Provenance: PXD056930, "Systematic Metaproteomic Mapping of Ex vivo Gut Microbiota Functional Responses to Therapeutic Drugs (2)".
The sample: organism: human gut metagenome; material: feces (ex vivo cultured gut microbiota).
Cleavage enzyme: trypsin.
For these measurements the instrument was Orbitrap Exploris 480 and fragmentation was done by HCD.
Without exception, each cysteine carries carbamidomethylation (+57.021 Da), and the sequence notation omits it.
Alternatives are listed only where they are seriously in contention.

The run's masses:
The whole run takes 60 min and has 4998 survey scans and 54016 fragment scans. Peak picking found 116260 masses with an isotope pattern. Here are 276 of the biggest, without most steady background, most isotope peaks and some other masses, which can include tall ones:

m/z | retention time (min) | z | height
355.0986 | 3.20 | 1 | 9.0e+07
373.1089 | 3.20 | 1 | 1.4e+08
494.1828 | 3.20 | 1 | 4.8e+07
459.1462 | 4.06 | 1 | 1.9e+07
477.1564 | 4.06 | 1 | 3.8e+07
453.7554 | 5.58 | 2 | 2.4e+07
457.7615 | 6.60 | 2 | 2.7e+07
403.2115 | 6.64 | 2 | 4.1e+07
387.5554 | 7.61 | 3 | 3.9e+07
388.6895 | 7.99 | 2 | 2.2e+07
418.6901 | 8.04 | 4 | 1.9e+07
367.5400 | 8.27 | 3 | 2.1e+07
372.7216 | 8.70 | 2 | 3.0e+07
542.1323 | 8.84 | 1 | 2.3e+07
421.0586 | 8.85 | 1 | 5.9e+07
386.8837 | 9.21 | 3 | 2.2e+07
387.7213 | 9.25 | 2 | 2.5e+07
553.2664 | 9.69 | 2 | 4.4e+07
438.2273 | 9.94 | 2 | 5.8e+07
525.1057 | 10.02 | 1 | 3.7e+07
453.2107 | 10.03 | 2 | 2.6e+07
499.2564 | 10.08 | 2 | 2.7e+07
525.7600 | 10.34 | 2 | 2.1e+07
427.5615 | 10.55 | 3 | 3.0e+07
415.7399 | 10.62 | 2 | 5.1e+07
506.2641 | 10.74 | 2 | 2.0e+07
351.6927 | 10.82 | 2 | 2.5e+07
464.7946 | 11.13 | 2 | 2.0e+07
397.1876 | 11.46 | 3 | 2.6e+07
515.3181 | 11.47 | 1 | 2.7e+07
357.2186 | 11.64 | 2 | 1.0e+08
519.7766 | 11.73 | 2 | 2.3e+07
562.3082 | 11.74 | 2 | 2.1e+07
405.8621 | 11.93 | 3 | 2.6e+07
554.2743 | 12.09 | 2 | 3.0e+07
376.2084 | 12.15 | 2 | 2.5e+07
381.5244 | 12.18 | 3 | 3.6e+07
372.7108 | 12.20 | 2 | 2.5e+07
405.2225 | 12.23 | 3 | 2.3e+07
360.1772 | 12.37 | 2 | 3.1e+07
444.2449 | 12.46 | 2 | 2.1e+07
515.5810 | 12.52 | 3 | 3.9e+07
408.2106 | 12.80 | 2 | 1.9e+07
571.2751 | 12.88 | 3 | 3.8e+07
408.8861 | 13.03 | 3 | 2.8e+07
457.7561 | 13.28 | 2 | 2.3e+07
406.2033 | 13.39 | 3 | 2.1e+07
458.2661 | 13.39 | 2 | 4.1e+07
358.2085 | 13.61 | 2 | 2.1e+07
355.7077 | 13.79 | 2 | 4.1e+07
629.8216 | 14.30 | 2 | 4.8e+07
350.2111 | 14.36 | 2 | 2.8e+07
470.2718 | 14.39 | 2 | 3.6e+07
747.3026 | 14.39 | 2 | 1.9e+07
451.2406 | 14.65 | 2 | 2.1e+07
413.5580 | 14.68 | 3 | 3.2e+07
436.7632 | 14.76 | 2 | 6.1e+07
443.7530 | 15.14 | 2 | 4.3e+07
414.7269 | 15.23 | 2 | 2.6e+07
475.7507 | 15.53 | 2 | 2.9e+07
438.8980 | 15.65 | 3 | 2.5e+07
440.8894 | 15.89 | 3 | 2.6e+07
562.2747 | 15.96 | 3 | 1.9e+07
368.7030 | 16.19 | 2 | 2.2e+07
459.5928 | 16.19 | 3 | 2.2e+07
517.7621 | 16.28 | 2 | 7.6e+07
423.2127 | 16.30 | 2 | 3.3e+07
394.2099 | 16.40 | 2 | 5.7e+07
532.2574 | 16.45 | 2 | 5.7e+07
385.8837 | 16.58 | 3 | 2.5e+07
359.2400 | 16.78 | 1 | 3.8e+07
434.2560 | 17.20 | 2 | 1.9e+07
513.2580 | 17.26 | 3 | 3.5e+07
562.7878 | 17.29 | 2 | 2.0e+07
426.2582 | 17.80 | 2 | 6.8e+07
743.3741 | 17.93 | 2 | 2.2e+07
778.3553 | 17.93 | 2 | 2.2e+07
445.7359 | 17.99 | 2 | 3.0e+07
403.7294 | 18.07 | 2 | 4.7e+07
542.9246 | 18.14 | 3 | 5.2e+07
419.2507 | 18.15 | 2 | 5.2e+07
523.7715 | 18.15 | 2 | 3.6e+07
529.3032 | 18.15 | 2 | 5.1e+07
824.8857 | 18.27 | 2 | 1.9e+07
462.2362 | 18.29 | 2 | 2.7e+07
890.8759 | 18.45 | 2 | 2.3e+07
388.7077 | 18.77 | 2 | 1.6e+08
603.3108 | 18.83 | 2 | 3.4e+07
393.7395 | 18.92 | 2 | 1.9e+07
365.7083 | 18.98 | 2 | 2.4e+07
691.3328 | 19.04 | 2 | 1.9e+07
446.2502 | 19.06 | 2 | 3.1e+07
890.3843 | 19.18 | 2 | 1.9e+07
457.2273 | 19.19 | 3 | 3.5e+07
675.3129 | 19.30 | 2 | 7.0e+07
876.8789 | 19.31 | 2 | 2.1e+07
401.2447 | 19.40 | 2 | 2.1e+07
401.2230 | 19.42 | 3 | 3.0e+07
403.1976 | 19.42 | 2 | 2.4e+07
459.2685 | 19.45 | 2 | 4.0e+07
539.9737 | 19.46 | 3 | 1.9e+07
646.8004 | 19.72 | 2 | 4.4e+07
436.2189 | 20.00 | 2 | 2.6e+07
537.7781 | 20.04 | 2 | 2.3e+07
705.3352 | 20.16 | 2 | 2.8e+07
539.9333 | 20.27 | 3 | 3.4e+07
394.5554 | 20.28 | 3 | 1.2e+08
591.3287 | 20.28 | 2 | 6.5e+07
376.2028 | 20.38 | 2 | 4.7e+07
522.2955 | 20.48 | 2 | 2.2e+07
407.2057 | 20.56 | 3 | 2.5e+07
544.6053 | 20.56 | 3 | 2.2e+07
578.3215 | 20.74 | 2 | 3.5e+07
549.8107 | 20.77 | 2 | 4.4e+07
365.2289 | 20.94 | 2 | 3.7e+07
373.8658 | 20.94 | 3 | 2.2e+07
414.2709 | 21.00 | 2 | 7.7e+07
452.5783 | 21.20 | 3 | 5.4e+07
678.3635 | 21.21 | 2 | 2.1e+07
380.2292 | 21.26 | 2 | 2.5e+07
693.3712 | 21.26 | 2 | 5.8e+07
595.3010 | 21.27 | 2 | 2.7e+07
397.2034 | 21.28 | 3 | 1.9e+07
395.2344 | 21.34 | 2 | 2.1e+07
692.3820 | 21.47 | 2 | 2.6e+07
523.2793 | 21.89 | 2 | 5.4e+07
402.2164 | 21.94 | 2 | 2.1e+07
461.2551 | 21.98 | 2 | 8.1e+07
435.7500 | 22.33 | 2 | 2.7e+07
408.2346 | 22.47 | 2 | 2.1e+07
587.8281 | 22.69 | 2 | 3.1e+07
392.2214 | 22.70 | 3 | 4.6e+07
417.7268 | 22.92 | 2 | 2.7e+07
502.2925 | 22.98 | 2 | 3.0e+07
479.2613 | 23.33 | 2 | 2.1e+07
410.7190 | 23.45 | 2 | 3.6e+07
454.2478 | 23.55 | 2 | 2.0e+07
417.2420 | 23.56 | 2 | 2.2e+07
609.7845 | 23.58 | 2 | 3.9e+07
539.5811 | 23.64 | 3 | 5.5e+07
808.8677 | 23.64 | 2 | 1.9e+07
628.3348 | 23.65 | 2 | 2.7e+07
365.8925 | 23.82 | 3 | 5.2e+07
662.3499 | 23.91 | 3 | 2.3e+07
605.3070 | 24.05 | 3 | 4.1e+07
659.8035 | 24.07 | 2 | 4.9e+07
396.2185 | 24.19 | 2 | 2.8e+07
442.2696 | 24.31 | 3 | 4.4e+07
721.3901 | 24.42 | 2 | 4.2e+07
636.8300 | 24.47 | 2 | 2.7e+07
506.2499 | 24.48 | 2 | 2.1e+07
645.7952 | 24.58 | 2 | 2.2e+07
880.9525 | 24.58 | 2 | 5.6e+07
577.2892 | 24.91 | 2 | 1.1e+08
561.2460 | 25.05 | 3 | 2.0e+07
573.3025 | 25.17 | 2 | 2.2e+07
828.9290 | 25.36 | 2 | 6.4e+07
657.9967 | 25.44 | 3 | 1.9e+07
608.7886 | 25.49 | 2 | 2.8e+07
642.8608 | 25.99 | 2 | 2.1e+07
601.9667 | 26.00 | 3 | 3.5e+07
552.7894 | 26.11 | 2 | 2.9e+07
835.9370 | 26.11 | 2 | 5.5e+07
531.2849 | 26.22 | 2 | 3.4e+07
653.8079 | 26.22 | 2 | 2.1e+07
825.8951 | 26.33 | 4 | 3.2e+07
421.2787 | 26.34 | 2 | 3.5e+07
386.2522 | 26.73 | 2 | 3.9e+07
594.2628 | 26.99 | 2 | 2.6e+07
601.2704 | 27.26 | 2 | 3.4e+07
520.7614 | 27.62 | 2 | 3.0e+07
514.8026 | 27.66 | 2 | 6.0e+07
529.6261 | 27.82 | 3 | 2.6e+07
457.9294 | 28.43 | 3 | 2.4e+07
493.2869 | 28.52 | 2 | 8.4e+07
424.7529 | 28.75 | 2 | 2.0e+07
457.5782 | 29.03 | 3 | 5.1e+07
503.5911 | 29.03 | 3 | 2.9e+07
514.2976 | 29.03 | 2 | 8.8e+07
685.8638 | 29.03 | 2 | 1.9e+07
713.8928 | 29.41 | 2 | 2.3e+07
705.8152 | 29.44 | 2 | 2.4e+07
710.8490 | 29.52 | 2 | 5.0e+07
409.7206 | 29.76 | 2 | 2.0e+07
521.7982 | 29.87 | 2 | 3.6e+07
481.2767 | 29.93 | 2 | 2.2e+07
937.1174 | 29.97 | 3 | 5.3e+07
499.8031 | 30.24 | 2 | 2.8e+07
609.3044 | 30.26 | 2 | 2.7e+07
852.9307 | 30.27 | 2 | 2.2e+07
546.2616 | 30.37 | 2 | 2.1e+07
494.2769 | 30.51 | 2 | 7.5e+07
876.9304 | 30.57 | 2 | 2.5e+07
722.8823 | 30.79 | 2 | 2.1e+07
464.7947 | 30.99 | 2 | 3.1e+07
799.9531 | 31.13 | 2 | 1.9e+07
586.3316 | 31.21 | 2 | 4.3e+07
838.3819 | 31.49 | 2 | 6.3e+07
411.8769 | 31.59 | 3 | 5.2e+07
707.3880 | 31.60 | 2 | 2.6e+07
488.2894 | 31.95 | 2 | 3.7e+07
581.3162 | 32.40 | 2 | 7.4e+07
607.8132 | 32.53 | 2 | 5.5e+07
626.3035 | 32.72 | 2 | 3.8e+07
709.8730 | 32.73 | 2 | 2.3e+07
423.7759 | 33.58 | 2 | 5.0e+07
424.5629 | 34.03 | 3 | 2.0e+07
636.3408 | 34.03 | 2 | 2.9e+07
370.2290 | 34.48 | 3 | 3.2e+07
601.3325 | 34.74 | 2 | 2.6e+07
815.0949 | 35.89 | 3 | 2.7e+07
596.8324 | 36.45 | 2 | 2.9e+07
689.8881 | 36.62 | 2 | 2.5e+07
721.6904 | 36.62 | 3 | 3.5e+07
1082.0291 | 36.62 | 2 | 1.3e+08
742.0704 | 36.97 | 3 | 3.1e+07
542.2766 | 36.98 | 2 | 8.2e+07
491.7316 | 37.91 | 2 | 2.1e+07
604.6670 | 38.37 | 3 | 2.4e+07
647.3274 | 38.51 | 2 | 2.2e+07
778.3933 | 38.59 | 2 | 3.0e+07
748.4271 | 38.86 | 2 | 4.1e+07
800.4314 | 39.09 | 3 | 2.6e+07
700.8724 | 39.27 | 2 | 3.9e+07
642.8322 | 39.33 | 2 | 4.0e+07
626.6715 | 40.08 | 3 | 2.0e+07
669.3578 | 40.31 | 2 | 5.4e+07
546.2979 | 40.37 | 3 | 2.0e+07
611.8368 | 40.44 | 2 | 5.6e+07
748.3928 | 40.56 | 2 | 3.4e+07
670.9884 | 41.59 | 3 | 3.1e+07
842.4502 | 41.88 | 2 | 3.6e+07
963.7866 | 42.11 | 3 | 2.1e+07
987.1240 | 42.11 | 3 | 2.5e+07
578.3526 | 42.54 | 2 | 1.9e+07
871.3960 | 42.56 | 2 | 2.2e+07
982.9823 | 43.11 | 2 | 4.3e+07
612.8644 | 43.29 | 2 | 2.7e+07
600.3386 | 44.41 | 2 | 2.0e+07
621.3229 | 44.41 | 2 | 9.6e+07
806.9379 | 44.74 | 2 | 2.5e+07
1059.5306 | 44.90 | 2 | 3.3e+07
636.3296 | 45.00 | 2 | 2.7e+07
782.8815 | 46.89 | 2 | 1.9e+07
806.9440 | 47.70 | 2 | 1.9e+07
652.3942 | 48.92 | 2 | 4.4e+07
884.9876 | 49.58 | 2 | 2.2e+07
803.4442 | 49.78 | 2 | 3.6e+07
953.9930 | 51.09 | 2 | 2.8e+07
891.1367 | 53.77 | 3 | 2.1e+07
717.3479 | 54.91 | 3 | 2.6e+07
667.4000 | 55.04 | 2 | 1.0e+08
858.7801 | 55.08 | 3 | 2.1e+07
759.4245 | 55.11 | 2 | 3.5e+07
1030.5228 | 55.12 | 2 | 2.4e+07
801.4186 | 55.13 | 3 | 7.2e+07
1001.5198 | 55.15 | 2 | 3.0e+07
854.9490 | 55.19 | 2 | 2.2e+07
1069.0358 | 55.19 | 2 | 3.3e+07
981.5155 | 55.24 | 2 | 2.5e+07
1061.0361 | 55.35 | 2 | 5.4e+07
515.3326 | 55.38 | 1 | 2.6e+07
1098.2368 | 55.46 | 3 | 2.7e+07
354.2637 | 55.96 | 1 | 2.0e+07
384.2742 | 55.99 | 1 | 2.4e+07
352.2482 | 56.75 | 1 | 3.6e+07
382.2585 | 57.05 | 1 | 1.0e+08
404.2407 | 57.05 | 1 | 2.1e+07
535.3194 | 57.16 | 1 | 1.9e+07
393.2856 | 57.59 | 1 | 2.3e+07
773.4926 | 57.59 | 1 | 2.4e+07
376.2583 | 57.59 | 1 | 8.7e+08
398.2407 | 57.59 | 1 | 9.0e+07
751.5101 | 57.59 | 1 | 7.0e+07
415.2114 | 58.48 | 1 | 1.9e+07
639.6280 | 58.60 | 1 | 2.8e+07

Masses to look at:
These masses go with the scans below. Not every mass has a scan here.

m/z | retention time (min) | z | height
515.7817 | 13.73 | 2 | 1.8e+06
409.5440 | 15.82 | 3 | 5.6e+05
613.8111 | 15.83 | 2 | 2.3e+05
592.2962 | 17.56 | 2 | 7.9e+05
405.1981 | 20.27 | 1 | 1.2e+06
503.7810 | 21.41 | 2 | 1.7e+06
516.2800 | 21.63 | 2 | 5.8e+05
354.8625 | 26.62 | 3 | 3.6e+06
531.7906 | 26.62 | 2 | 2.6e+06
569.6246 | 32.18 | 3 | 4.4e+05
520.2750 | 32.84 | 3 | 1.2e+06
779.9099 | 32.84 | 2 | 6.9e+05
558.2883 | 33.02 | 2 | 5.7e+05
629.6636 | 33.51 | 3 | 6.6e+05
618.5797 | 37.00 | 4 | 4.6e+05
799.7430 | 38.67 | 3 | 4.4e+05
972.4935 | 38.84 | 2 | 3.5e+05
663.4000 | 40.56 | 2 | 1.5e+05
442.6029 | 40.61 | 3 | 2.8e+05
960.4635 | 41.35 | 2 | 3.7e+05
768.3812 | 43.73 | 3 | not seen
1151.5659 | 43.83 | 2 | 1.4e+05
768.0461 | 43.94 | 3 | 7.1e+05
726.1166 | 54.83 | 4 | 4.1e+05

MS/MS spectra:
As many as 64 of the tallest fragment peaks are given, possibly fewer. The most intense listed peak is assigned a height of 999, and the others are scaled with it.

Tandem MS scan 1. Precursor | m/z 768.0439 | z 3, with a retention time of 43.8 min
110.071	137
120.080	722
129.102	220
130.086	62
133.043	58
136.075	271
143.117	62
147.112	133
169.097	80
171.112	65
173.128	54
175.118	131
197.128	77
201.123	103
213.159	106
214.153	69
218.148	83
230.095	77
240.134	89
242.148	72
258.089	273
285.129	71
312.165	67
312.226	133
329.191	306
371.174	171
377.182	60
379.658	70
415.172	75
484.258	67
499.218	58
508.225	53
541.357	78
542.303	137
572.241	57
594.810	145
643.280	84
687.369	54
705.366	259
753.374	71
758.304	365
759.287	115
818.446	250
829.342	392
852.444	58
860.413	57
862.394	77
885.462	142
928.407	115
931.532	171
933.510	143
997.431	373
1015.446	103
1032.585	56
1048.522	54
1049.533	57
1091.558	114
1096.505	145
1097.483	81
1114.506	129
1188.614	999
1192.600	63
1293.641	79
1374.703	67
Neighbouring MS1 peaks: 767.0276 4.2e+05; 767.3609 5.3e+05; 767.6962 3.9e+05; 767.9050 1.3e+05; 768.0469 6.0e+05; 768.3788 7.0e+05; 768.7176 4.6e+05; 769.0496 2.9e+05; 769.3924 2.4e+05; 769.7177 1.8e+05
Interpretation: HFADTADAVSVPCILYNVPGR
Assignment confidence: 99%
Other contenders: n/a
Marked peaks: 110.07 (immonium H), 120.08 (immonium F), 133.04 (immonium C(cam)), 136.08 (immonium Y), 143.12 (int. AV-CO), 171.11 (int. AV), 175.12 (y1), 197.13 (int. VP), 230.10 (int. PC-CO), 258.09 (int. PC), 285.13 (b2), 312.17 (y3-NH3), 329.19 (y3), 371.17 (int. PCI), 377.18 (int. YNV), 379.66 (b7²⁺), 415.17 (b8²⁺), 484.26 (int. PCIL), 499.22 (b10-H2O²⁺), 508.23 (b10²⁺), 542.30 (y5), 572.24 (b5), 594.81 (y10²⁺), 643.28 (b6), 705.37 (y6), 758.30 (b7), 818.45 (y7), 829.34 (b8), 928.41 (b9), 931.53 (y8), 997.43 (b10-H2O), 1015.45 (b10), 1091.56 (y9), 1096.51 (b11-H2O), 1114.51 (b11), 1188.61 (y10), 1374.70 (y12)

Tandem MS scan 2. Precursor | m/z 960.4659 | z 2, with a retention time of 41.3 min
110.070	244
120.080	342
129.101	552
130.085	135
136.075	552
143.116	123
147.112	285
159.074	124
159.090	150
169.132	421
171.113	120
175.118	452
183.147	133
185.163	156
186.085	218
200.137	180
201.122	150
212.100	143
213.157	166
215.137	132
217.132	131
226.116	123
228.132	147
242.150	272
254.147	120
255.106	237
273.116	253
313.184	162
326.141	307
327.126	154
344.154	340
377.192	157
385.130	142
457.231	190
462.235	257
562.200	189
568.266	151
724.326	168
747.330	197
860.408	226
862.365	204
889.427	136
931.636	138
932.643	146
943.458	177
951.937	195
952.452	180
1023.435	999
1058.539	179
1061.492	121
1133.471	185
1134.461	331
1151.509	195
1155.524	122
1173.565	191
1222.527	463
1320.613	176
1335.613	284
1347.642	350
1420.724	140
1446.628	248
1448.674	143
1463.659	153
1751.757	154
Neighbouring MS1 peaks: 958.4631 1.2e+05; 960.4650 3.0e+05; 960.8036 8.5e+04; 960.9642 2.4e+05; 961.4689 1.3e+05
Interpretation: ANSAIQLAQPSDFDWEK
Assignment confidence: 99%
Other contenders: n/a
Marked peaks: 120.08 (immonium F), 129.10 (y1-H2O), 130.09 (y1-NH3), 147.11 (y1), 159.07 (int. SA), 159.09 (immonium W), 186.09 (b2), 226.12 (int. QP), 242.15 (int. IQ), 255.11 (b3-H2O), 273.12 (b3), 313.18 (int. AIQ), 326.14 (b4-H2O), 327.13 (b4-NH3), 344.15 (b4), 457.23 (b5), 462.24 (y3), 568.27 (b6-NH3), 724.33 (y5), 951.94 (precursor-NH3²⁺), 1023.44 (y8), 1133.47 (y9-H2O), 1134.46 (y9-NH3), 1222.53 (y10), 1335.61 (y11), 1446.63 (y12-NH3), 1463.66 (y12)

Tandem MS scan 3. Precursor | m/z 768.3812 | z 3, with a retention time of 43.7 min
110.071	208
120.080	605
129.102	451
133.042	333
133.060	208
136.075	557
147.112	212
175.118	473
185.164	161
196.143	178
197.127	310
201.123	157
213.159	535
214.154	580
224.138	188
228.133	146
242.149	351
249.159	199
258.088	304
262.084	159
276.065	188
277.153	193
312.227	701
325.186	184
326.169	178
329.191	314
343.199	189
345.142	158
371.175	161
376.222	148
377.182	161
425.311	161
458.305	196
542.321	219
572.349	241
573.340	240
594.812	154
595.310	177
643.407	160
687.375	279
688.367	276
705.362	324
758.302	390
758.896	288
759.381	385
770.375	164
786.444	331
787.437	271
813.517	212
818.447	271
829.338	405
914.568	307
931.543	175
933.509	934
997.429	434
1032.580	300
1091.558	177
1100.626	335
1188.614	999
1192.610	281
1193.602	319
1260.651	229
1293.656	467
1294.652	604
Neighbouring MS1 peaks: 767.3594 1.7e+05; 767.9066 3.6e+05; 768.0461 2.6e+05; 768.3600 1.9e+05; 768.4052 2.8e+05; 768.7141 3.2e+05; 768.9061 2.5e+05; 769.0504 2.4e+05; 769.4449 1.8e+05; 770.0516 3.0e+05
Interpretation: HFADTADAVSVPCILYNVPGR via the M+1 peak
Assignment confidence: 90%
Other contenders: n/a
Marked peaks: 110.07 (immonium H), 120.08 (immonium F), 133.04 (immonium C(cam)), 136.08 (immonium Y), 175.12 (y1), 329.19 (y3), 371.18 (int. PCI), 377.18 (int. YNV), 594.81 (y10²⁺), 595.31 (y10²⁺ M+1), 705.36 (y6), 758.30 (b7), 818.45 (y7), 829.34 (b8), 931.54 (y8), 997.43 (b10-H2O), 1091.56 (y9), 1188.61 (y10)

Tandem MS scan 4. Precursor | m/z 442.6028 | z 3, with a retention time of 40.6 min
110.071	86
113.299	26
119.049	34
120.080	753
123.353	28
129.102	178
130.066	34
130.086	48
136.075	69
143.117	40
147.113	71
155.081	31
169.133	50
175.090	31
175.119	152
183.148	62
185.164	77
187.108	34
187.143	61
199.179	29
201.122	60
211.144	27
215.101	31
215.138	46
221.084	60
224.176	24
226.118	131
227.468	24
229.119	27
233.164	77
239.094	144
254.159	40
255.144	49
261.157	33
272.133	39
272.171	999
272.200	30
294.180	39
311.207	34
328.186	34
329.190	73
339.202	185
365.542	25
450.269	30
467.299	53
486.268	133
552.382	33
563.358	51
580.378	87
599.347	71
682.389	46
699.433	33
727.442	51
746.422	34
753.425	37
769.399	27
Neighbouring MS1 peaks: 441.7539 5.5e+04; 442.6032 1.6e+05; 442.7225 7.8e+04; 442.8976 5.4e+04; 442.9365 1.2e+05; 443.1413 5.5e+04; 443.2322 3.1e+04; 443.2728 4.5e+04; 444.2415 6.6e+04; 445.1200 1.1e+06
Interpretation: KLPGALFIVDPR
Assignment confidence: 95%
Other contenders: n/a
Marked peaks: 120.08 (immonium F), 155.08 (int. PG), 175.12 (y1), 183.15 (int. LP-CO), 187.11 (int. VD-CO), 211.14 (int. LP), 215.10 (int. VD), 224.18 (b2-H2O), 226.12 (int. PGA), 233.16 (int. LF-CO), 254.16 (y2-H2O), 255.14 (y2-NH3), 261.16 (int. LF), 272.17 (y2), 328.19 (int. IVD), 339.20 (int. LPGA), 450.27 (b5-NH3), 467.30 (b5), 486.27 (y4), 563.36 (b6-NH3), 580.38 (b6), 599.35 (y5), 727.44 (b7), 746.42 (y6)

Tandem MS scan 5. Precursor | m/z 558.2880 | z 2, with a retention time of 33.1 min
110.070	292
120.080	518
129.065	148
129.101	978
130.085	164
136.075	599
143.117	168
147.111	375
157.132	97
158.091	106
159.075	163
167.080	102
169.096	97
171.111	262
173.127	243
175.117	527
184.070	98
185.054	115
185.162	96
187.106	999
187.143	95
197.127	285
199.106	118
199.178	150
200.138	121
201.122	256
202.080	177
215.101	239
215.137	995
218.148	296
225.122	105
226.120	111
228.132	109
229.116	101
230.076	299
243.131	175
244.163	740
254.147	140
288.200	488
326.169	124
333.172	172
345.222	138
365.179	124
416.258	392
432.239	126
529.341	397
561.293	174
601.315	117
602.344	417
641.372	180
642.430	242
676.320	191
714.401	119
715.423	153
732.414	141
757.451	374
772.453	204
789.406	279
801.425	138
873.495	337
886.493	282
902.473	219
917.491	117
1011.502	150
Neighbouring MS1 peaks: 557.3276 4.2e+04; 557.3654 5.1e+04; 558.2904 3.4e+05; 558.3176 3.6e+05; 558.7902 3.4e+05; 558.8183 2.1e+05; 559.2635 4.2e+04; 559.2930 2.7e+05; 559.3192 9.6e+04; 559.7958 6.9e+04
Interpretation: NDEDLLAAVR
Assignment confidence: 99%
Other contenders: n/a
Marked peaks: 158.09 (y1-NH3), 175.12 (y1), 202.08 (a2), 230.08 (b2), 345.22 (y3), 416.26 (y4), 529.34 (y5), 642.43 (y6), 757.45 (y7), 886.49 (y8)

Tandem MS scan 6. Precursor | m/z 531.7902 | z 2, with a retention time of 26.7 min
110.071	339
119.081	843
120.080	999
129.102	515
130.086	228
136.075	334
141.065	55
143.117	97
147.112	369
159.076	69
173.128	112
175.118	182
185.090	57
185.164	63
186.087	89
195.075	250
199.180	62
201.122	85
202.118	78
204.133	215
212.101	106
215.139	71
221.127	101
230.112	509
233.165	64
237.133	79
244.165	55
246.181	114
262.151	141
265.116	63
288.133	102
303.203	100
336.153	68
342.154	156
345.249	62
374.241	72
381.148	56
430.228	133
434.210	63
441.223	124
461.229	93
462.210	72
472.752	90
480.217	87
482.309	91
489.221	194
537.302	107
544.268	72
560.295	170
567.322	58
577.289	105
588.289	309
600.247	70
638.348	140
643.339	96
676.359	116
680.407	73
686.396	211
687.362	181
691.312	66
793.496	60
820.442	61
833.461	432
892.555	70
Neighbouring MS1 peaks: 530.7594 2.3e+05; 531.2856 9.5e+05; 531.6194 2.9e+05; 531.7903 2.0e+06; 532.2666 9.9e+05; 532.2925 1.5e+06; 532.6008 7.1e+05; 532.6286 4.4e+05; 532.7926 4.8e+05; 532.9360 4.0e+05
Interpretation: TQFGFHVVK
Assignment confidence: 99%
Other contenders: n/a
Marked peaks: 110.07 (immonium H), 120.08 (immonium F), 129.10 (y1-H2O), 130.09 (y1-NH3), 147.11 (y1), 202.12 (a2), 212.10 (b2-H2O), 230.11 (b2), 246.18 (y2), 342.15 (int. GFH), 345.25 (y3), 441.22 (int. GFHV), 472.75 (y8-NH3²⁺), 482.31 (y4), 489.22 (int. FGFH), 686.40 (y6), 833.46 (y7)
Likely interfering peptide: EGHGVAGTTFTYAVGK (3+), giving 204.13 (y2), 303.20 (y3), 374.24 (y4), 381.15 (b4), 480.22 (b5), 537.30 (y5), 638.35 (y6)

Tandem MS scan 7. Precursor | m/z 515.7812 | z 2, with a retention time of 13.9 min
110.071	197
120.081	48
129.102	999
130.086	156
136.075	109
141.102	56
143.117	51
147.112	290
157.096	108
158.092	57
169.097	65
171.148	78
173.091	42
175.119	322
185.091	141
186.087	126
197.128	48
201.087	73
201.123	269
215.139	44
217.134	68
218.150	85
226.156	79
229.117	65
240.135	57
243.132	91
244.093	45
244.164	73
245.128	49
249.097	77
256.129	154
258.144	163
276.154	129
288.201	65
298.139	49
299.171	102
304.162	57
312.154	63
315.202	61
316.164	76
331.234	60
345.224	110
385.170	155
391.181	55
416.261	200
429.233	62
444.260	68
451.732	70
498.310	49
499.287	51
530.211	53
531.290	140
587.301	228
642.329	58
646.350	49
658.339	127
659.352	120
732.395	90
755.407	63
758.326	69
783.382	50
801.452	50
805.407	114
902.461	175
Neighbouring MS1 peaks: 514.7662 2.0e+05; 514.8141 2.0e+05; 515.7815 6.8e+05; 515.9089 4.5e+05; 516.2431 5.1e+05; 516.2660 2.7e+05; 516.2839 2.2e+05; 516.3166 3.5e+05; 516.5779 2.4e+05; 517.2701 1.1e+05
Interpretation: KPFAPVDEK
Assignment confidence: 99%
Other contenders: n/a
Marked peaks: 120.08 (immonium F), 129.10 (y1-H2O), 130.09 (y1-NH3), 147.11 (y1), 226.16 (b2), 258.14 (y2-H2O), 276.15 (y2), 312.15 (int. PVD), 316.16 (int. PFA), 345.22 (a3), 391.18 (y3), 444.26 (b4), 451.73 (y8²⁺), 587.30 (y5), 658.34 (y6), 755.41 (b7), 805.41 (y7), 902.46 (y8)

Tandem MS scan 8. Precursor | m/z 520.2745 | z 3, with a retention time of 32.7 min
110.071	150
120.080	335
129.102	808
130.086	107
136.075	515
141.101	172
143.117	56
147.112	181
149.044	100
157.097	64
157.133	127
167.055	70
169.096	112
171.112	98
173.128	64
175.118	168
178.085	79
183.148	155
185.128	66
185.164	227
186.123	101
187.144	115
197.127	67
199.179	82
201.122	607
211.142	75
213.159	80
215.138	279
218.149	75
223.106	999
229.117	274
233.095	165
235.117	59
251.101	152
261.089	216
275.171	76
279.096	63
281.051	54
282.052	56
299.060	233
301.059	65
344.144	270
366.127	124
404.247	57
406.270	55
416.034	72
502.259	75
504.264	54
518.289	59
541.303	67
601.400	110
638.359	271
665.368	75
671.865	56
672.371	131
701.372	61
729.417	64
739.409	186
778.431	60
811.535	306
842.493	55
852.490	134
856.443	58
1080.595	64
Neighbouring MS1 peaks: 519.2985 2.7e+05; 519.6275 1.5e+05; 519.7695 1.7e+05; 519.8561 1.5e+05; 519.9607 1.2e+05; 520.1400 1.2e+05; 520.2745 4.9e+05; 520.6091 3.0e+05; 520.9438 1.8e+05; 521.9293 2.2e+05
Interpretation: SYDIDIITPHSVAK
Assignment confidence: 99%
Other contenders: n/a
Marked peaks: 110.07 (immonium H), 129.10 (y1-H2O), 130.09 (y1-NH3), 136.08 (immonium Y), 147.11 (y1), 201.12 (y2-NH3), 218.15 (y2), 223.11 (a2), 251.10 (b2), 344.14 (int. DID), 366.13 (b3), 404.25 (y4), 541.30 (y5), 638.36 (y6), 739.41 (y7), 852.49 (y8), 1080.60 (y10)

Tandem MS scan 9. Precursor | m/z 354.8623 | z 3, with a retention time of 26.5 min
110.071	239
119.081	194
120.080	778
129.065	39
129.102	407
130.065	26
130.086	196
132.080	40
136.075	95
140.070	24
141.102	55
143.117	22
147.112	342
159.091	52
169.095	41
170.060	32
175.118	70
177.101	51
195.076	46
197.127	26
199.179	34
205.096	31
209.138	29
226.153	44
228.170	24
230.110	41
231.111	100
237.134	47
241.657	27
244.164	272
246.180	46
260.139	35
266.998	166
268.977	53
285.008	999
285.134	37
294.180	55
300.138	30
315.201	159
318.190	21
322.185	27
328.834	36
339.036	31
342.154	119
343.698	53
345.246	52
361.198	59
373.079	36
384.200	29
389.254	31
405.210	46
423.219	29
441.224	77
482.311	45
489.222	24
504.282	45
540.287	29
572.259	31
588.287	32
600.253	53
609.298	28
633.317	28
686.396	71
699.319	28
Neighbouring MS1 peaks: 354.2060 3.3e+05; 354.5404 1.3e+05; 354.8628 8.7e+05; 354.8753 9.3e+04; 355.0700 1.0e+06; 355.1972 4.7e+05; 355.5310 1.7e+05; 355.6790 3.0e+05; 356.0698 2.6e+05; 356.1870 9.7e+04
Same neutral mass as scan 6, at another charge and at about the same time. Recurring here: scan 6's b2, y1, y2, y3, y4 and y6.
Interpretation: TQFGFHVVK
Assignment confidence: 99%
Other contenders: n/a
Marked peaks: 110.07 (immonium H), 120.08 (immonium F), 129.10 (y1-H2O), 130.09 (y1-NH3), 147.11 (y1), 228.17 (y2-H2O), 230.11 (b2), 241.66 (y4²⁺), 246.18 (y2), 342.15 (int. GFH), 343.70 (y6²⁺), 345.25 (y3), 384.20 (int. FHV), 441.22 (int. GFHV), 482.31 (y4), 489.22 (int. FGFH), 686.40 (y6)

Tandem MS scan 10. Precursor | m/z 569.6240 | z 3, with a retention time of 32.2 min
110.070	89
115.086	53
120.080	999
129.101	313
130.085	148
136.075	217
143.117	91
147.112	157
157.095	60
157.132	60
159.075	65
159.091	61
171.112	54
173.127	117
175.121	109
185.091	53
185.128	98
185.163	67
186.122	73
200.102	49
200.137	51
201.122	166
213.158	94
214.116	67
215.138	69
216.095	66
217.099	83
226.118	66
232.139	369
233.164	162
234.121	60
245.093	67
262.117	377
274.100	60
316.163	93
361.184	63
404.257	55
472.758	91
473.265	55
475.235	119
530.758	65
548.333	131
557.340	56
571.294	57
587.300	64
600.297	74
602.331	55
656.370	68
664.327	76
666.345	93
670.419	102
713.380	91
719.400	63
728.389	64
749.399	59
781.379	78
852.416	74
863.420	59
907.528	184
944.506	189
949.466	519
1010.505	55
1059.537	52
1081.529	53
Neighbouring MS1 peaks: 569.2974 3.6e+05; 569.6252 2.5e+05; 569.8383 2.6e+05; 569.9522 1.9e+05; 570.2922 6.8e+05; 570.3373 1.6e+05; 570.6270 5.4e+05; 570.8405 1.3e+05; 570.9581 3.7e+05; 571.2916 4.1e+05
Interpretation: KINDEIMAQTMEGVK
Assignment confidence: 90%
Other contenders: n/a
Marked peaks: 129.10 (y1-H2O), 130.09 (y1-NH3), 147.11 (y1), 600.30 (b5), 664.33 (y6), 713.38 (b6), 863.42 (y8)

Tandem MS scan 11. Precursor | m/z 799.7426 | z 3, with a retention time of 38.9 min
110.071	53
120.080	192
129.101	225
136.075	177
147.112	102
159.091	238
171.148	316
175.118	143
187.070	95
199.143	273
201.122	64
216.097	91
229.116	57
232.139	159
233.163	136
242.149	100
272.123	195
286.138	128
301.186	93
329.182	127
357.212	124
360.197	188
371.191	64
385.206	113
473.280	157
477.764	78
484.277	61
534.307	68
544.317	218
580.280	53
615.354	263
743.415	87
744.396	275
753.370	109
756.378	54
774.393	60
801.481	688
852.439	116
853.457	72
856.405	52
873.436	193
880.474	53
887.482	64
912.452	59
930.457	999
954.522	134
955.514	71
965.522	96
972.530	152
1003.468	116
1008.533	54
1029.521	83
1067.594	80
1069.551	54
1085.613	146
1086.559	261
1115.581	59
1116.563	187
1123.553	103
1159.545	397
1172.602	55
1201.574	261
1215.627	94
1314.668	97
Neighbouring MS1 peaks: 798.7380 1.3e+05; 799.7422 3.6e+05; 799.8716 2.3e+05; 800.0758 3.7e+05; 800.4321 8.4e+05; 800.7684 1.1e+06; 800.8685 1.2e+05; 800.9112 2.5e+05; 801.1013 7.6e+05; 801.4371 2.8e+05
Interpretation: FIWNTQGNTLVN(deam)QHGGVNQIR
Assignment confidence: 75%
Other contenders: n/a
Marked peaks: 110.07 (immonium H), 120.08 (immonium F), 159.09 (immonium W), 175.12 (y1), 233.16 (a2), 743.42 (y7), 856.41 (b15²⁺), 880.47 (y8), 1008.53 (y9), 1116.56 (y20-H2O²⁺), 1123.55 (y10)

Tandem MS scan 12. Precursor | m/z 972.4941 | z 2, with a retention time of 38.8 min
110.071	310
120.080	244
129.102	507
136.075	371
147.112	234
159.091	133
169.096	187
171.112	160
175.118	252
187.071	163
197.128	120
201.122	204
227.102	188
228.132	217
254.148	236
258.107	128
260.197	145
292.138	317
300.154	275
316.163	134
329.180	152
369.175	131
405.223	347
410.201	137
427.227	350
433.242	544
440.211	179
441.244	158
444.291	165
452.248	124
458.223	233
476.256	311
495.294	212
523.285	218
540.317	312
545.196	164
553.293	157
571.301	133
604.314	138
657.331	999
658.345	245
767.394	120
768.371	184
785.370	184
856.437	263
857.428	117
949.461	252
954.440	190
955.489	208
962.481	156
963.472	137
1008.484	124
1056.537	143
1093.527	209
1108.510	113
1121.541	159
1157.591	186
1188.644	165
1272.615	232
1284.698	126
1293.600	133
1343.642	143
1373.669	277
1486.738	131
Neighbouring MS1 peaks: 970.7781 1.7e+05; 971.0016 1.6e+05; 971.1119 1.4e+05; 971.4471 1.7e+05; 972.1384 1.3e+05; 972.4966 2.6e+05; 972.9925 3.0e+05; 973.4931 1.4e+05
Interpretation: ASLGELTDTTVAQPGHIAY
Assignment confidence: 99%
Other contenders: n/a
Marked peaks: 110.07 (immonium H), 136.08 (immonium Y), 254.15 (b3-H2O), 292.14 (int. PGH), 300.15 (int. LGE), 329.18 (b4), 405.22 (int. PGHI), 440.21 (b5-H2O), 458.22 (b5), 476.26 (int. PGHIA), 553.29 (b6-H2O), 571.30 (b6), 657.33 (y6), 768.37 (y7-NH3), 856.44 (y8), 955.49 (y9), 963.47 (precursor-H2O²⁺), 1056.54 (y10), 1157.59 (y11), 1272.62 (y12), 1373.67 (y13), 1486.74 (y14)

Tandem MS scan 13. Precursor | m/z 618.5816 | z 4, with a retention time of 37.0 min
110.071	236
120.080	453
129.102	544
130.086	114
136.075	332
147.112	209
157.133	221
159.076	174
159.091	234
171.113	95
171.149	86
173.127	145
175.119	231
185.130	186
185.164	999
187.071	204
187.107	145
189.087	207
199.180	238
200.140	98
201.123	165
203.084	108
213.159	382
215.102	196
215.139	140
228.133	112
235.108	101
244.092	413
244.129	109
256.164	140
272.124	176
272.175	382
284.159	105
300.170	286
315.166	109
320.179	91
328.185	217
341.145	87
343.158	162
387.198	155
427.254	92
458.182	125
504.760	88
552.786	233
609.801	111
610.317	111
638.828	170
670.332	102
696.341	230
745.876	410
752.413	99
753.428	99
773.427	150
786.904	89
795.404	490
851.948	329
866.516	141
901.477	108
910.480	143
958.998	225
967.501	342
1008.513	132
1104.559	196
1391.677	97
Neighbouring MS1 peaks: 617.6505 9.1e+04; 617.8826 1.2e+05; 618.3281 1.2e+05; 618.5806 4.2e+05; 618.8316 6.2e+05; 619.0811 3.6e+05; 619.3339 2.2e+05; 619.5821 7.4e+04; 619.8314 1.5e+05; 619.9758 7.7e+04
Interpretation: LVDAGVDVIVVDTAHGHSQGVLNR
Assignment confidence: 99%
Other contenders: n/a
Marked peaks: 110.07 (immonium H), 159.08 (int. DA-CO), 175.12 (y1), 185.16 (a2), 187.07 (int. DA), 187.11 (int. VD-CO), 200.14 (int. LN-CO), 213.16 (b2), 215.10 (int. VD), 228.13 (int. LN), 244.09 (int. DAG), 272.12 (int. GVD), 328.19 (b3), 343.16 (int. VDAG), 427.25 (int. VDVI), 552.79 (y10²⁺), 638.83 (y12²⁺), 670.33 (b7), 696.34 (y13²⁺), 745.88 (y14²⁺), 773.43 (y7), 786.90 (y15-NH3²⁺), 795.40 (y15²⁺), 851.95 (y16²⁺), 901.48 (y17²⁺), 910.48 (y8), 959.00 (y18²⁺), 967.50 (y9), 1104.56 (y10), 1391.68 (y13)

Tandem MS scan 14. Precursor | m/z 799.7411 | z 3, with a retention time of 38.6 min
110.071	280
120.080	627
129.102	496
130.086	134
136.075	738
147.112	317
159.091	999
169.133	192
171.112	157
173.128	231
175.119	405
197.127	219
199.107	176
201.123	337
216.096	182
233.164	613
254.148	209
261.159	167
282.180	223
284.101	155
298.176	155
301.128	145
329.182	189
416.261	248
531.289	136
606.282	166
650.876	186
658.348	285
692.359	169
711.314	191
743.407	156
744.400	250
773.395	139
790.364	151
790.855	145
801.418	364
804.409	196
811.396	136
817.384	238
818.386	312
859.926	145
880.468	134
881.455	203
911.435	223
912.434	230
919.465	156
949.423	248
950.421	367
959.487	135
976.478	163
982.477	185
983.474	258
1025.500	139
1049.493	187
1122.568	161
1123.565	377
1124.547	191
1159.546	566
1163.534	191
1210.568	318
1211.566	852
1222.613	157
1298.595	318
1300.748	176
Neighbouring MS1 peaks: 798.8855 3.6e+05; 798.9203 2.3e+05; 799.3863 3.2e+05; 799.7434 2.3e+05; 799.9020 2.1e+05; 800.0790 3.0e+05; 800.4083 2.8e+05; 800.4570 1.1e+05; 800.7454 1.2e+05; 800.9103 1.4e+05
Interpretation: FIWNTQGNTLVNQHGGVN(deam)QIR
Assignment confidence: 90%
Other contenders: n/a
Marked peaks: 110.07 (immonium H), 120.08 (immonium F), 159.09 (immonium W), 175.12 (y1), 233.16 (a2), 261.16 (b2), 329.18 (int. NTL), 416.26 (y3), 531.29 (y4), 744.40 (y7), 804.41 (y15²⁺), 859.93 (y16-NH3²⁺), 881.46 (y8), 982.48 (b18-H2O²⁺), 1123.57 (y10)

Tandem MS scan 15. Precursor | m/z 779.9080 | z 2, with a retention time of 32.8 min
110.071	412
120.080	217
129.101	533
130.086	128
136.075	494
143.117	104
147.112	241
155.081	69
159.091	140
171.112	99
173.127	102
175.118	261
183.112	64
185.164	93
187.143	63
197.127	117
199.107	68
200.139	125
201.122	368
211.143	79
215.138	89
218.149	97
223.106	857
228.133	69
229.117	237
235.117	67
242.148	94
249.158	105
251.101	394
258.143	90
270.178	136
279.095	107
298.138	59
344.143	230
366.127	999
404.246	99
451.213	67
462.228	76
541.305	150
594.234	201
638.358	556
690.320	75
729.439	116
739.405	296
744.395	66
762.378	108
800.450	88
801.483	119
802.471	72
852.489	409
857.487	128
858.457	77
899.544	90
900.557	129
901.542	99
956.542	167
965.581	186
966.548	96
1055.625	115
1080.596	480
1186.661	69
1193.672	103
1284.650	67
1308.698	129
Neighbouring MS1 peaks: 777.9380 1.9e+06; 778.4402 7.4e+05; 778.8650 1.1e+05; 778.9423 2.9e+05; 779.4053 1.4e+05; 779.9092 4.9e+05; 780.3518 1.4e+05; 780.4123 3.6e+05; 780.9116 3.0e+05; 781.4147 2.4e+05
The same neutral mass as scan 8, at another charge and at about the same time. Recurring here: that scan's y1, y2, y4, y5, y6, y7, y8 and y10.
Interpretation: SYDIDIITPHSVAK
Assignment confidence: 99%
Other contenders: n/a
Marked peaks: 110.07 (immonium H), 129.10 (y1-H2O), 130.09 (y1-NH3), 136.08 (immonium Y), 143.12 (int. VA-CO), 147.11 (y1), 171.11 (int. VA), 187.14 (int. IT-CO), 197.13 (int. IT-H2O), 199.11 (int. TP), 200.14 (y2-H2O), 201.12 (y2-NH3), 215.14 (int. IT), 218.15 (y2), 223.11 (a2), 229.12 (int. DI), 235.12 (int. PH), 251.10 (b2), 258.14 (int. SVA), 279.10 (int. YD), 344.14 (int. DID), 366.13 (b3), 404.25 (y4), 541.31 (y5), 594.23 (b5), 638.36 (y6), 739.41 (y7), 852.49 (y8), 965.58 (y9), 1080.60 (y10), 1193.67 (y11), 1308.70 (y12)

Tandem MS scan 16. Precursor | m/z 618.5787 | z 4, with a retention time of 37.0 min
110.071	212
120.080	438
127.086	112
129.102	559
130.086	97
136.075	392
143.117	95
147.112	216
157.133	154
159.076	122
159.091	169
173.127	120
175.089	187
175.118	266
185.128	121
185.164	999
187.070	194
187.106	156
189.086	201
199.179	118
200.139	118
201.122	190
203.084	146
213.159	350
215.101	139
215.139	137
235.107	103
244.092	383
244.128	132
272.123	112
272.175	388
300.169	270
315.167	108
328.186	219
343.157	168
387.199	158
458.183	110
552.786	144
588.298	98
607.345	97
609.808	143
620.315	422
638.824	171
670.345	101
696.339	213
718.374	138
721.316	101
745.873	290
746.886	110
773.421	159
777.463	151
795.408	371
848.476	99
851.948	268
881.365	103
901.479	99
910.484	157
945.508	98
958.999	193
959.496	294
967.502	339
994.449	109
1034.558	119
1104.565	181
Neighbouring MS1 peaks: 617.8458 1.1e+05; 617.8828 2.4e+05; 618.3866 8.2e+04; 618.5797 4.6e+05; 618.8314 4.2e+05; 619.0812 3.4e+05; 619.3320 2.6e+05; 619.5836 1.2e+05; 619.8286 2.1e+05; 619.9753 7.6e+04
Same precursor as scan 13 and at about the same time. Recurring here: that scan's y10²⁺, y12²⁺, y13²⁺, y14²⁺, y15²⁺, y16²⁺, y17²⁺ and y18²⁺.
Interpretation: LVDAGVDVIVVDTAHGHSQGVLNR
Assignment confidence: 99%
Other contenders: n/a
Marked peaks: 110.07 (immonium H), 175.12 (y1), 185.16 (a2), 213.16 (b2), 244.09 (int. DAG), 272.12 (int. GVD), 328.19 (b3), 343.16 (int. VDAG), 552.79 (y10²⁺), 588.30 (y11²⁺), 638.82 (y12²⁺), 670.35 (b7), 696.34 (y13²⁺), 745.87 (y14²⁺), 773.42 (y7), 795.41 (y15²⁺), 851.95 (y16²⁺), 901.48 (y17²⁺), 910.48 (y8), 959.00 (y18²⁺), 959.50 (y18²⁺ M+1), 967.50 (y9), 1104.57 (y10)

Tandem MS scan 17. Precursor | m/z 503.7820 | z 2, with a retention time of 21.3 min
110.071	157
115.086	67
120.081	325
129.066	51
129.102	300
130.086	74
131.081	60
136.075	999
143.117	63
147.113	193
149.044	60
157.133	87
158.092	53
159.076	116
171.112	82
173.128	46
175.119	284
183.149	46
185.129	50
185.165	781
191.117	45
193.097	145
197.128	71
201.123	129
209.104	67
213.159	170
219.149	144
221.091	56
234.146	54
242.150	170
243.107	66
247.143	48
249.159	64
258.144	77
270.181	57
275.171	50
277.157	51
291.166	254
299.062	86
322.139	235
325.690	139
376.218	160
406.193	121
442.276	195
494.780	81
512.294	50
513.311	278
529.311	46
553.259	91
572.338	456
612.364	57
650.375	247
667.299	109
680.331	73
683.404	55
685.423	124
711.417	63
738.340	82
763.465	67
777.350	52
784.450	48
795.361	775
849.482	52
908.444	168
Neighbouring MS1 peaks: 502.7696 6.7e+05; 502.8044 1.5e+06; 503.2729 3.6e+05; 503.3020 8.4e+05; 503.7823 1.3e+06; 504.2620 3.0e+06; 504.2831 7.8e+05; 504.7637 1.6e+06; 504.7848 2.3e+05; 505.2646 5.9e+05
Interpretation: TGYLPVTQK
Assignment confidence: 99%
Other contenders: n/a
Marked peaks: 129.10 (y1-H2O), 130.09 (y1-NH3), 131.08 (a2), 136.08 (immonium Y), 147.11 (y1), 159.08 (b2), 258.14 (y2-NH3), 275.17 (y2), 322.14 (b3), 376.22 (y3), 494.78 (precursor-H2O²⁺), 572.34 (y5), 685.42 (y6)

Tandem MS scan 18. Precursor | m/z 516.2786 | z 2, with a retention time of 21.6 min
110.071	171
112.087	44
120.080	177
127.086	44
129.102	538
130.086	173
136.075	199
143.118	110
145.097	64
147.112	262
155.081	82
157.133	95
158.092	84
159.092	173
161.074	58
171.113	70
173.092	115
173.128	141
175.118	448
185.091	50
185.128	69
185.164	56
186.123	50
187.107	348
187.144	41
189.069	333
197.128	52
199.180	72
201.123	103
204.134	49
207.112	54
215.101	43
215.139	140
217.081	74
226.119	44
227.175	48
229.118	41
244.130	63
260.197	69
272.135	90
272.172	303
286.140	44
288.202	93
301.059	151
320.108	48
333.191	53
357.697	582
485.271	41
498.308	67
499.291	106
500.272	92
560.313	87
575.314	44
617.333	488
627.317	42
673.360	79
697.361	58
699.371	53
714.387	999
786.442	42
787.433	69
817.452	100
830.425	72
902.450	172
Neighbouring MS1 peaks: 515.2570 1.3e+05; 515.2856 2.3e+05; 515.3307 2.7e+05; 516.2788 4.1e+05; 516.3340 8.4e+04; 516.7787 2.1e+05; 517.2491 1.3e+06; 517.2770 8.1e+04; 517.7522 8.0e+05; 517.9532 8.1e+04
Interpretation: DVNKELWK
Assignment confidence: 90%
Other contenders: n/a
Marked peaks: 129.10 (y1-H2O), 130.09 (y1-NH3), 147.11 (y1), 159.09 (immonium W), 187.11 (a2), 215.10 (b2), 333.19 (y2), 575.31 (y4), 699.37 (b6), 817.45 (y6)
Likely interfering peptide: MGMPGGNTIR (2+), giving 175.12 (y1), 189.07 (b2), 288.20 (y2), 320.11 (b3), 560.31 (y5), 617.33 (y6), 714.39 (y7), 902.45 (y9)

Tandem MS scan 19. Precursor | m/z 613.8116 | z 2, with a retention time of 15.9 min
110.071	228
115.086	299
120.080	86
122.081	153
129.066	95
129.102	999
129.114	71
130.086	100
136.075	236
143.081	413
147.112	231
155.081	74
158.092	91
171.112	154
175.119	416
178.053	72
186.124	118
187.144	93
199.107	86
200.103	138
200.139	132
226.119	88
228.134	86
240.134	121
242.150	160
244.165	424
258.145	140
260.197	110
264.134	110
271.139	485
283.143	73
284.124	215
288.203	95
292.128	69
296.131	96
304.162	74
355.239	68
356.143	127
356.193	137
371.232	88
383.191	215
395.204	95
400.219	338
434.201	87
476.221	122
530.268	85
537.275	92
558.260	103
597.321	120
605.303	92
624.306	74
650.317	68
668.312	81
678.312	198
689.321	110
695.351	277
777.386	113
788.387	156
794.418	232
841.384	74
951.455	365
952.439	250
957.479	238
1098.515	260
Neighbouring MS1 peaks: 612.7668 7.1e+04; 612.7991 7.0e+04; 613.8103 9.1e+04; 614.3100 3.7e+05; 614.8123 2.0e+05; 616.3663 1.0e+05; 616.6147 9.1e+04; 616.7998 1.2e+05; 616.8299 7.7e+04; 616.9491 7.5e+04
Interpretation: KFYVEQQER
Assignment confidence: 99%
Other contenders: n/a
Marked peaks: 120.08 (immonium F), 129.11 (immonium R), 136.08 (immonium Y), 158.09 (y1-NH3), 175.12 (y1), 304.16 (y2), 605.30 (precursor-NH3²⁺), 650.32 (b5-NH3), 689.32 (y5), 777.39 (b6-H2O), 788.39 (y6), 951.46 (y7), 1098.52 (y8)

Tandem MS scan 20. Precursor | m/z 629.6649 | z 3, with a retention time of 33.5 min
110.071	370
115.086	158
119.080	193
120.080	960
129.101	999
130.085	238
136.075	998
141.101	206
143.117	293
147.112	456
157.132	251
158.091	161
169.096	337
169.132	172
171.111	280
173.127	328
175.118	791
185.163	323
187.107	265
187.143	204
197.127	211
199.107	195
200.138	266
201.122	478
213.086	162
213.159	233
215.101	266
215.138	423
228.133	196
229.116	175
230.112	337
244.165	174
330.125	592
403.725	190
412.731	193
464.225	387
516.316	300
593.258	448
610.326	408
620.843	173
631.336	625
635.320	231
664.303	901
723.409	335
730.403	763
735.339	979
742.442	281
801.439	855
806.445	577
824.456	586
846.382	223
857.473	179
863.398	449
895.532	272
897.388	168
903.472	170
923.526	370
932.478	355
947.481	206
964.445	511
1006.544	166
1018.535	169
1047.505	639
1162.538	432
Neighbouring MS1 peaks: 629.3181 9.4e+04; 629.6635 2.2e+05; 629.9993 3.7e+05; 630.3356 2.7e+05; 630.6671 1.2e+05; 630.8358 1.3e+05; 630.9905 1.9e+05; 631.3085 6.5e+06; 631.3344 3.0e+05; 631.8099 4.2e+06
Interpretation: IRQPDLTVTQAAESAMR
Assignment confidence: 99%
Other contenders: n/a
Marked peaks: 158.09 (y1-NH3), 175.12 (y1), 403.73 (b7-H2O²⁺), 412.73 (b7²⁺), 464.23 (y4), 610.33 (b5), 664.30 (y6), 723.41 (b6), 735.34 (y7), 806.45 (b7-H2O), 824.46 (b7), 863.40 (y8), 895.53 (a8), 923.53 (b8), 964.45 (y9)

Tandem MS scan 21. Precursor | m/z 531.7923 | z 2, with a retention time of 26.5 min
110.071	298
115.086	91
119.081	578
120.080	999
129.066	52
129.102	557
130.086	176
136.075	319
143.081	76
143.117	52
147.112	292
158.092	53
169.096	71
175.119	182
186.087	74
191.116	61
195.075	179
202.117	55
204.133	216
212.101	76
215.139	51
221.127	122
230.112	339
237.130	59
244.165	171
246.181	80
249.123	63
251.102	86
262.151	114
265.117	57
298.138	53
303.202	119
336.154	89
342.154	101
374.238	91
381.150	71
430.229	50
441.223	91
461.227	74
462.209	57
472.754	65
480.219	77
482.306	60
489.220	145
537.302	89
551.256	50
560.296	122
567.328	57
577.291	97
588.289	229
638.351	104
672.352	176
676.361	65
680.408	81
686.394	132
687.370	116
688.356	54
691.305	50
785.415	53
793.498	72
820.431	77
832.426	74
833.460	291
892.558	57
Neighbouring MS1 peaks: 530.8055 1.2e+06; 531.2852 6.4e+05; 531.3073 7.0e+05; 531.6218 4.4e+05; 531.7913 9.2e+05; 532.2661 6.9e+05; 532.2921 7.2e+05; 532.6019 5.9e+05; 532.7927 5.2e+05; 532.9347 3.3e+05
The same precursor as scan 6 and at about the same time. Recurring here: scan 6's b2, y1, y2, y4, y6 and y7.
Interpretation: TQFGFHVVK
Assignment confidence: 99%
Other contenders: n/a
Marked peaks: 110.07 (immonium H), 120.08 (immonium F), 129.10 (y1-H2O), 130.09 (y1-NH3), 147.11 (y1), 202.12 (a2), 212.10 (b2-H2O), 230.11 (b2), 246.18 (y2), 342.15 (int. GFH), 441.22 (int. GFHV), 472.75 (y8-NH3²⁺), 482.31 (y4), 489.22 (int. FGFH), 686.39 (y6), 833.46 (y7)
Likely interfering peptide: EGHGVAGTTFTYAVGK (3+), giving 204.13 (y2), 303.20 (y3), 374.24 (y4), 381.15 (b4), 480.22 (b5), 537.30 (y5), 551.26 (b6), 638.35 (y6), 785.42 (y7)

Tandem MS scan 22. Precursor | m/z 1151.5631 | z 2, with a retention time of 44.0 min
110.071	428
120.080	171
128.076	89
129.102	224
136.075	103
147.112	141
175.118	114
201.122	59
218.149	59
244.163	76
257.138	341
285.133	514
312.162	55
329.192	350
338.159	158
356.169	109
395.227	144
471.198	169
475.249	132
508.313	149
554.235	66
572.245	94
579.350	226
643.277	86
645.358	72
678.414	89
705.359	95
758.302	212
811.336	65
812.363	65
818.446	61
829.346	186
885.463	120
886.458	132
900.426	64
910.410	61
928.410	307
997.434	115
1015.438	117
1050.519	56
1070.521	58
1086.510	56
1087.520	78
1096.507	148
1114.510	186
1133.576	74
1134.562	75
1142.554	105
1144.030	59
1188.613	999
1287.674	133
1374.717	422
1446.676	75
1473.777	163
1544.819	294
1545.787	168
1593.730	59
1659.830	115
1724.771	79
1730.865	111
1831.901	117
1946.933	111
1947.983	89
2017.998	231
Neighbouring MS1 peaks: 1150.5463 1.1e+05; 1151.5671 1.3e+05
Same neutral mass as scan 1, at another charge and at about the same time. Recurring here: scan 1's b10, b11, y1, y3, y6, y7, y10 and y12.
Interpretation: HFADTADAVSVPCILYNVPGR
Assignment confidence: 99%
Other contenders: n/a
Marked peaks: 110.07 (immonium H), 120.08 (immonium F), 136.08 (immonium Y), 175.12 (y1), 257.14 (a2), 285.13 (b2), 312.16 (y3-NH3), 329.19 (y3), 338.16 (b3-H2O), 356.17 (b3), 471.20 (b4), 554.24 (b5-H2O), 572.25 (b5), 643.28 (b6), 705.36 (y6), 758.30 (b7), 811.34 (b8-H2O), 818.45 (y7), 829.35 (b8), 910.41 (b9-H2O), 928.41 (b9), 997.43 (b10-H2O), 1015.44 (b10), 1086.51 (a11), 1096.51 (b11-H2O), 1114.51 (b11), 1142.55 (precursor-H2O²⁺), 1188.61 (y10), 1287.67 (y11), 1374.72 (y12), 1473.78 (y13), 1544.82 (y14), 1659.83 (y15), 1730.87 (y16), 1831.90 (y17), 1946.93 (y18), 2018.00 (y19)

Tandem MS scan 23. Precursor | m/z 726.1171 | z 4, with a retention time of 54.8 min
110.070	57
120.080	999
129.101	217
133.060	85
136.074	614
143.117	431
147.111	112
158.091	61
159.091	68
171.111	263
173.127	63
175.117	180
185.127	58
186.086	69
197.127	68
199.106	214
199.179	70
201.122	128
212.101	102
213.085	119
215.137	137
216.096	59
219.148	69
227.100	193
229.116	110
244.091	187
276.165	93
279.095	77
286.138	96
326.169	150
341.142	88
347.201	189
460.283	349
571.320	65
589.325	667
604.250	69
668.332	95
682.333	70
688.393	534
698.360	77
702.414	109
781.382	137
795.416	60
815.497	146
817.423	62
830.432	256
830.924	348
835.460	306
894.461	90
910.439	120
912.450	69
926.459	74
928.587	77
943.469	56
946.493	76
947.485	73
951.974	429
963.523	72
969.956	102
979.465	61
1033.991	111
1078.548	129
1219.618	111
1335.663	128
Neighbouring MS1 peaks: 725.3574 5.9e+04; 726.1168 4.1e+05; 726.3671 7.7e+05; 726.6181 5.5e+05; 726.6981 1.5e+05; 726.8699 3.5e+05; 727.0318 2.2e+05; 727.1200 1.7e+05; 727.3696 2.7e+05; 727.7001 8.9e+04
Interpretation: TPSPISHLKDQMPEVYDQFVEIATR
Assignment confidence: 99%
Other contenders: n/a
Marked peaks: 110.07 (immonium H), 120.08 (immonium F), 136.07 (immonium Y), 158.09 (y1-NH3), 171.11 (a2), 173.13 (int. IS-CO), 175.12 (y1), 185.13 (int. IA), 199.11 (b2), 201.12 (int. IS), 216.10 (int. DQ-CO), 227.10 (int. PE), 229.12 (int. EV), 244.09 (int. DQ), 276.17 (y2), 279.10 (int. YD), 286.14 (b3), 326.17 (int. PEV), 347.20 (y3), 460.28 (y4), 571.32 (y5-H2O), 589.33 (y5), 668.33 (b12²⁺), 688.39 (y6), 781.38 (b14²⁺), 830.92 (b15²⁺), 835.46 (y7), 912.45 (b16²⁺), 946.49 (y8-NH3), 963.52 (y8), 969.96 (b17²⁺), 1033.99 (b18²⁺), 1078.55 (y9), 1335.66 (b12)

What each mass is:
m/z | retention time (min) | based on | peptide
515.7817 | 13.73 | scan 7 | KPFAPVDEK
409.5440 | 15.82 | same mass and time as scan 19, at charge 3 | KFYVEQQER
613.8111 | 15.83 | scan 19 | KFYVEQQER
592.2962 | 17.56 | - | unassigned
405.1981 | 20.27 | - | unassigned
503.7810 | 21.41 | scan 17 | TGYLPVTQK
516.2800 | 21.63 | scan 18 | DVNKELWK
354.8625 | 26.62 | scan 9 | TQFGFHVVK
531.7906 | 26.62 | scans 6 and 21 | TQFGFHVVK
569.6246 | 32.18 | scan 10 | KINDEIMAQTMEGVK
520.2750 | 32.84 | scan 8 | SYDIDIITPHSVAK
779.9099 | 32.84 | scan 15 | SYDIDIITPHSVAK
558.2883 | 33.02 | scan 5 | NDEDLLAAVR
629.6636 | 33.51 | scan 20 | IRQPDLTVTQAAESAMR
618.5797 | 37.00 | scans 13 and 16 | LVDAGVDVIVVDTAHGHSQGVLNR
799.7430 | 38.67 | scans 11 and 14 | FIWNTQGNTLVNQHGGVN(deam)QIR
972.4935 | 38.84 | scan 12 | ASLGELTDTTVAQPGHIAY
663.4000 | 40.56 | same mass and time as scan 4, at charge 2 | KLPGALFIVDPR
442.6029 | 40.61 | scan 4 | KLPGALFIVDPR
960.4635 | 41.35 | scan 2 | ANSAIQLAQPSDFDWEK
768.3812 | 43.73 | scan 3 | HFADTADAVSVPCILYNVPGR via the M+1 peak
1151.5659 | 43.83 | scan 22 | HFADTADAVSVPCILYNVPGR
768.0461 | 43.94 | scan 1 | HFADTADAVSVPCILYNVPGR
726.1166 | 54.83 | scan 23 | TPSPISHLKDQMPEVYDQFVEIATR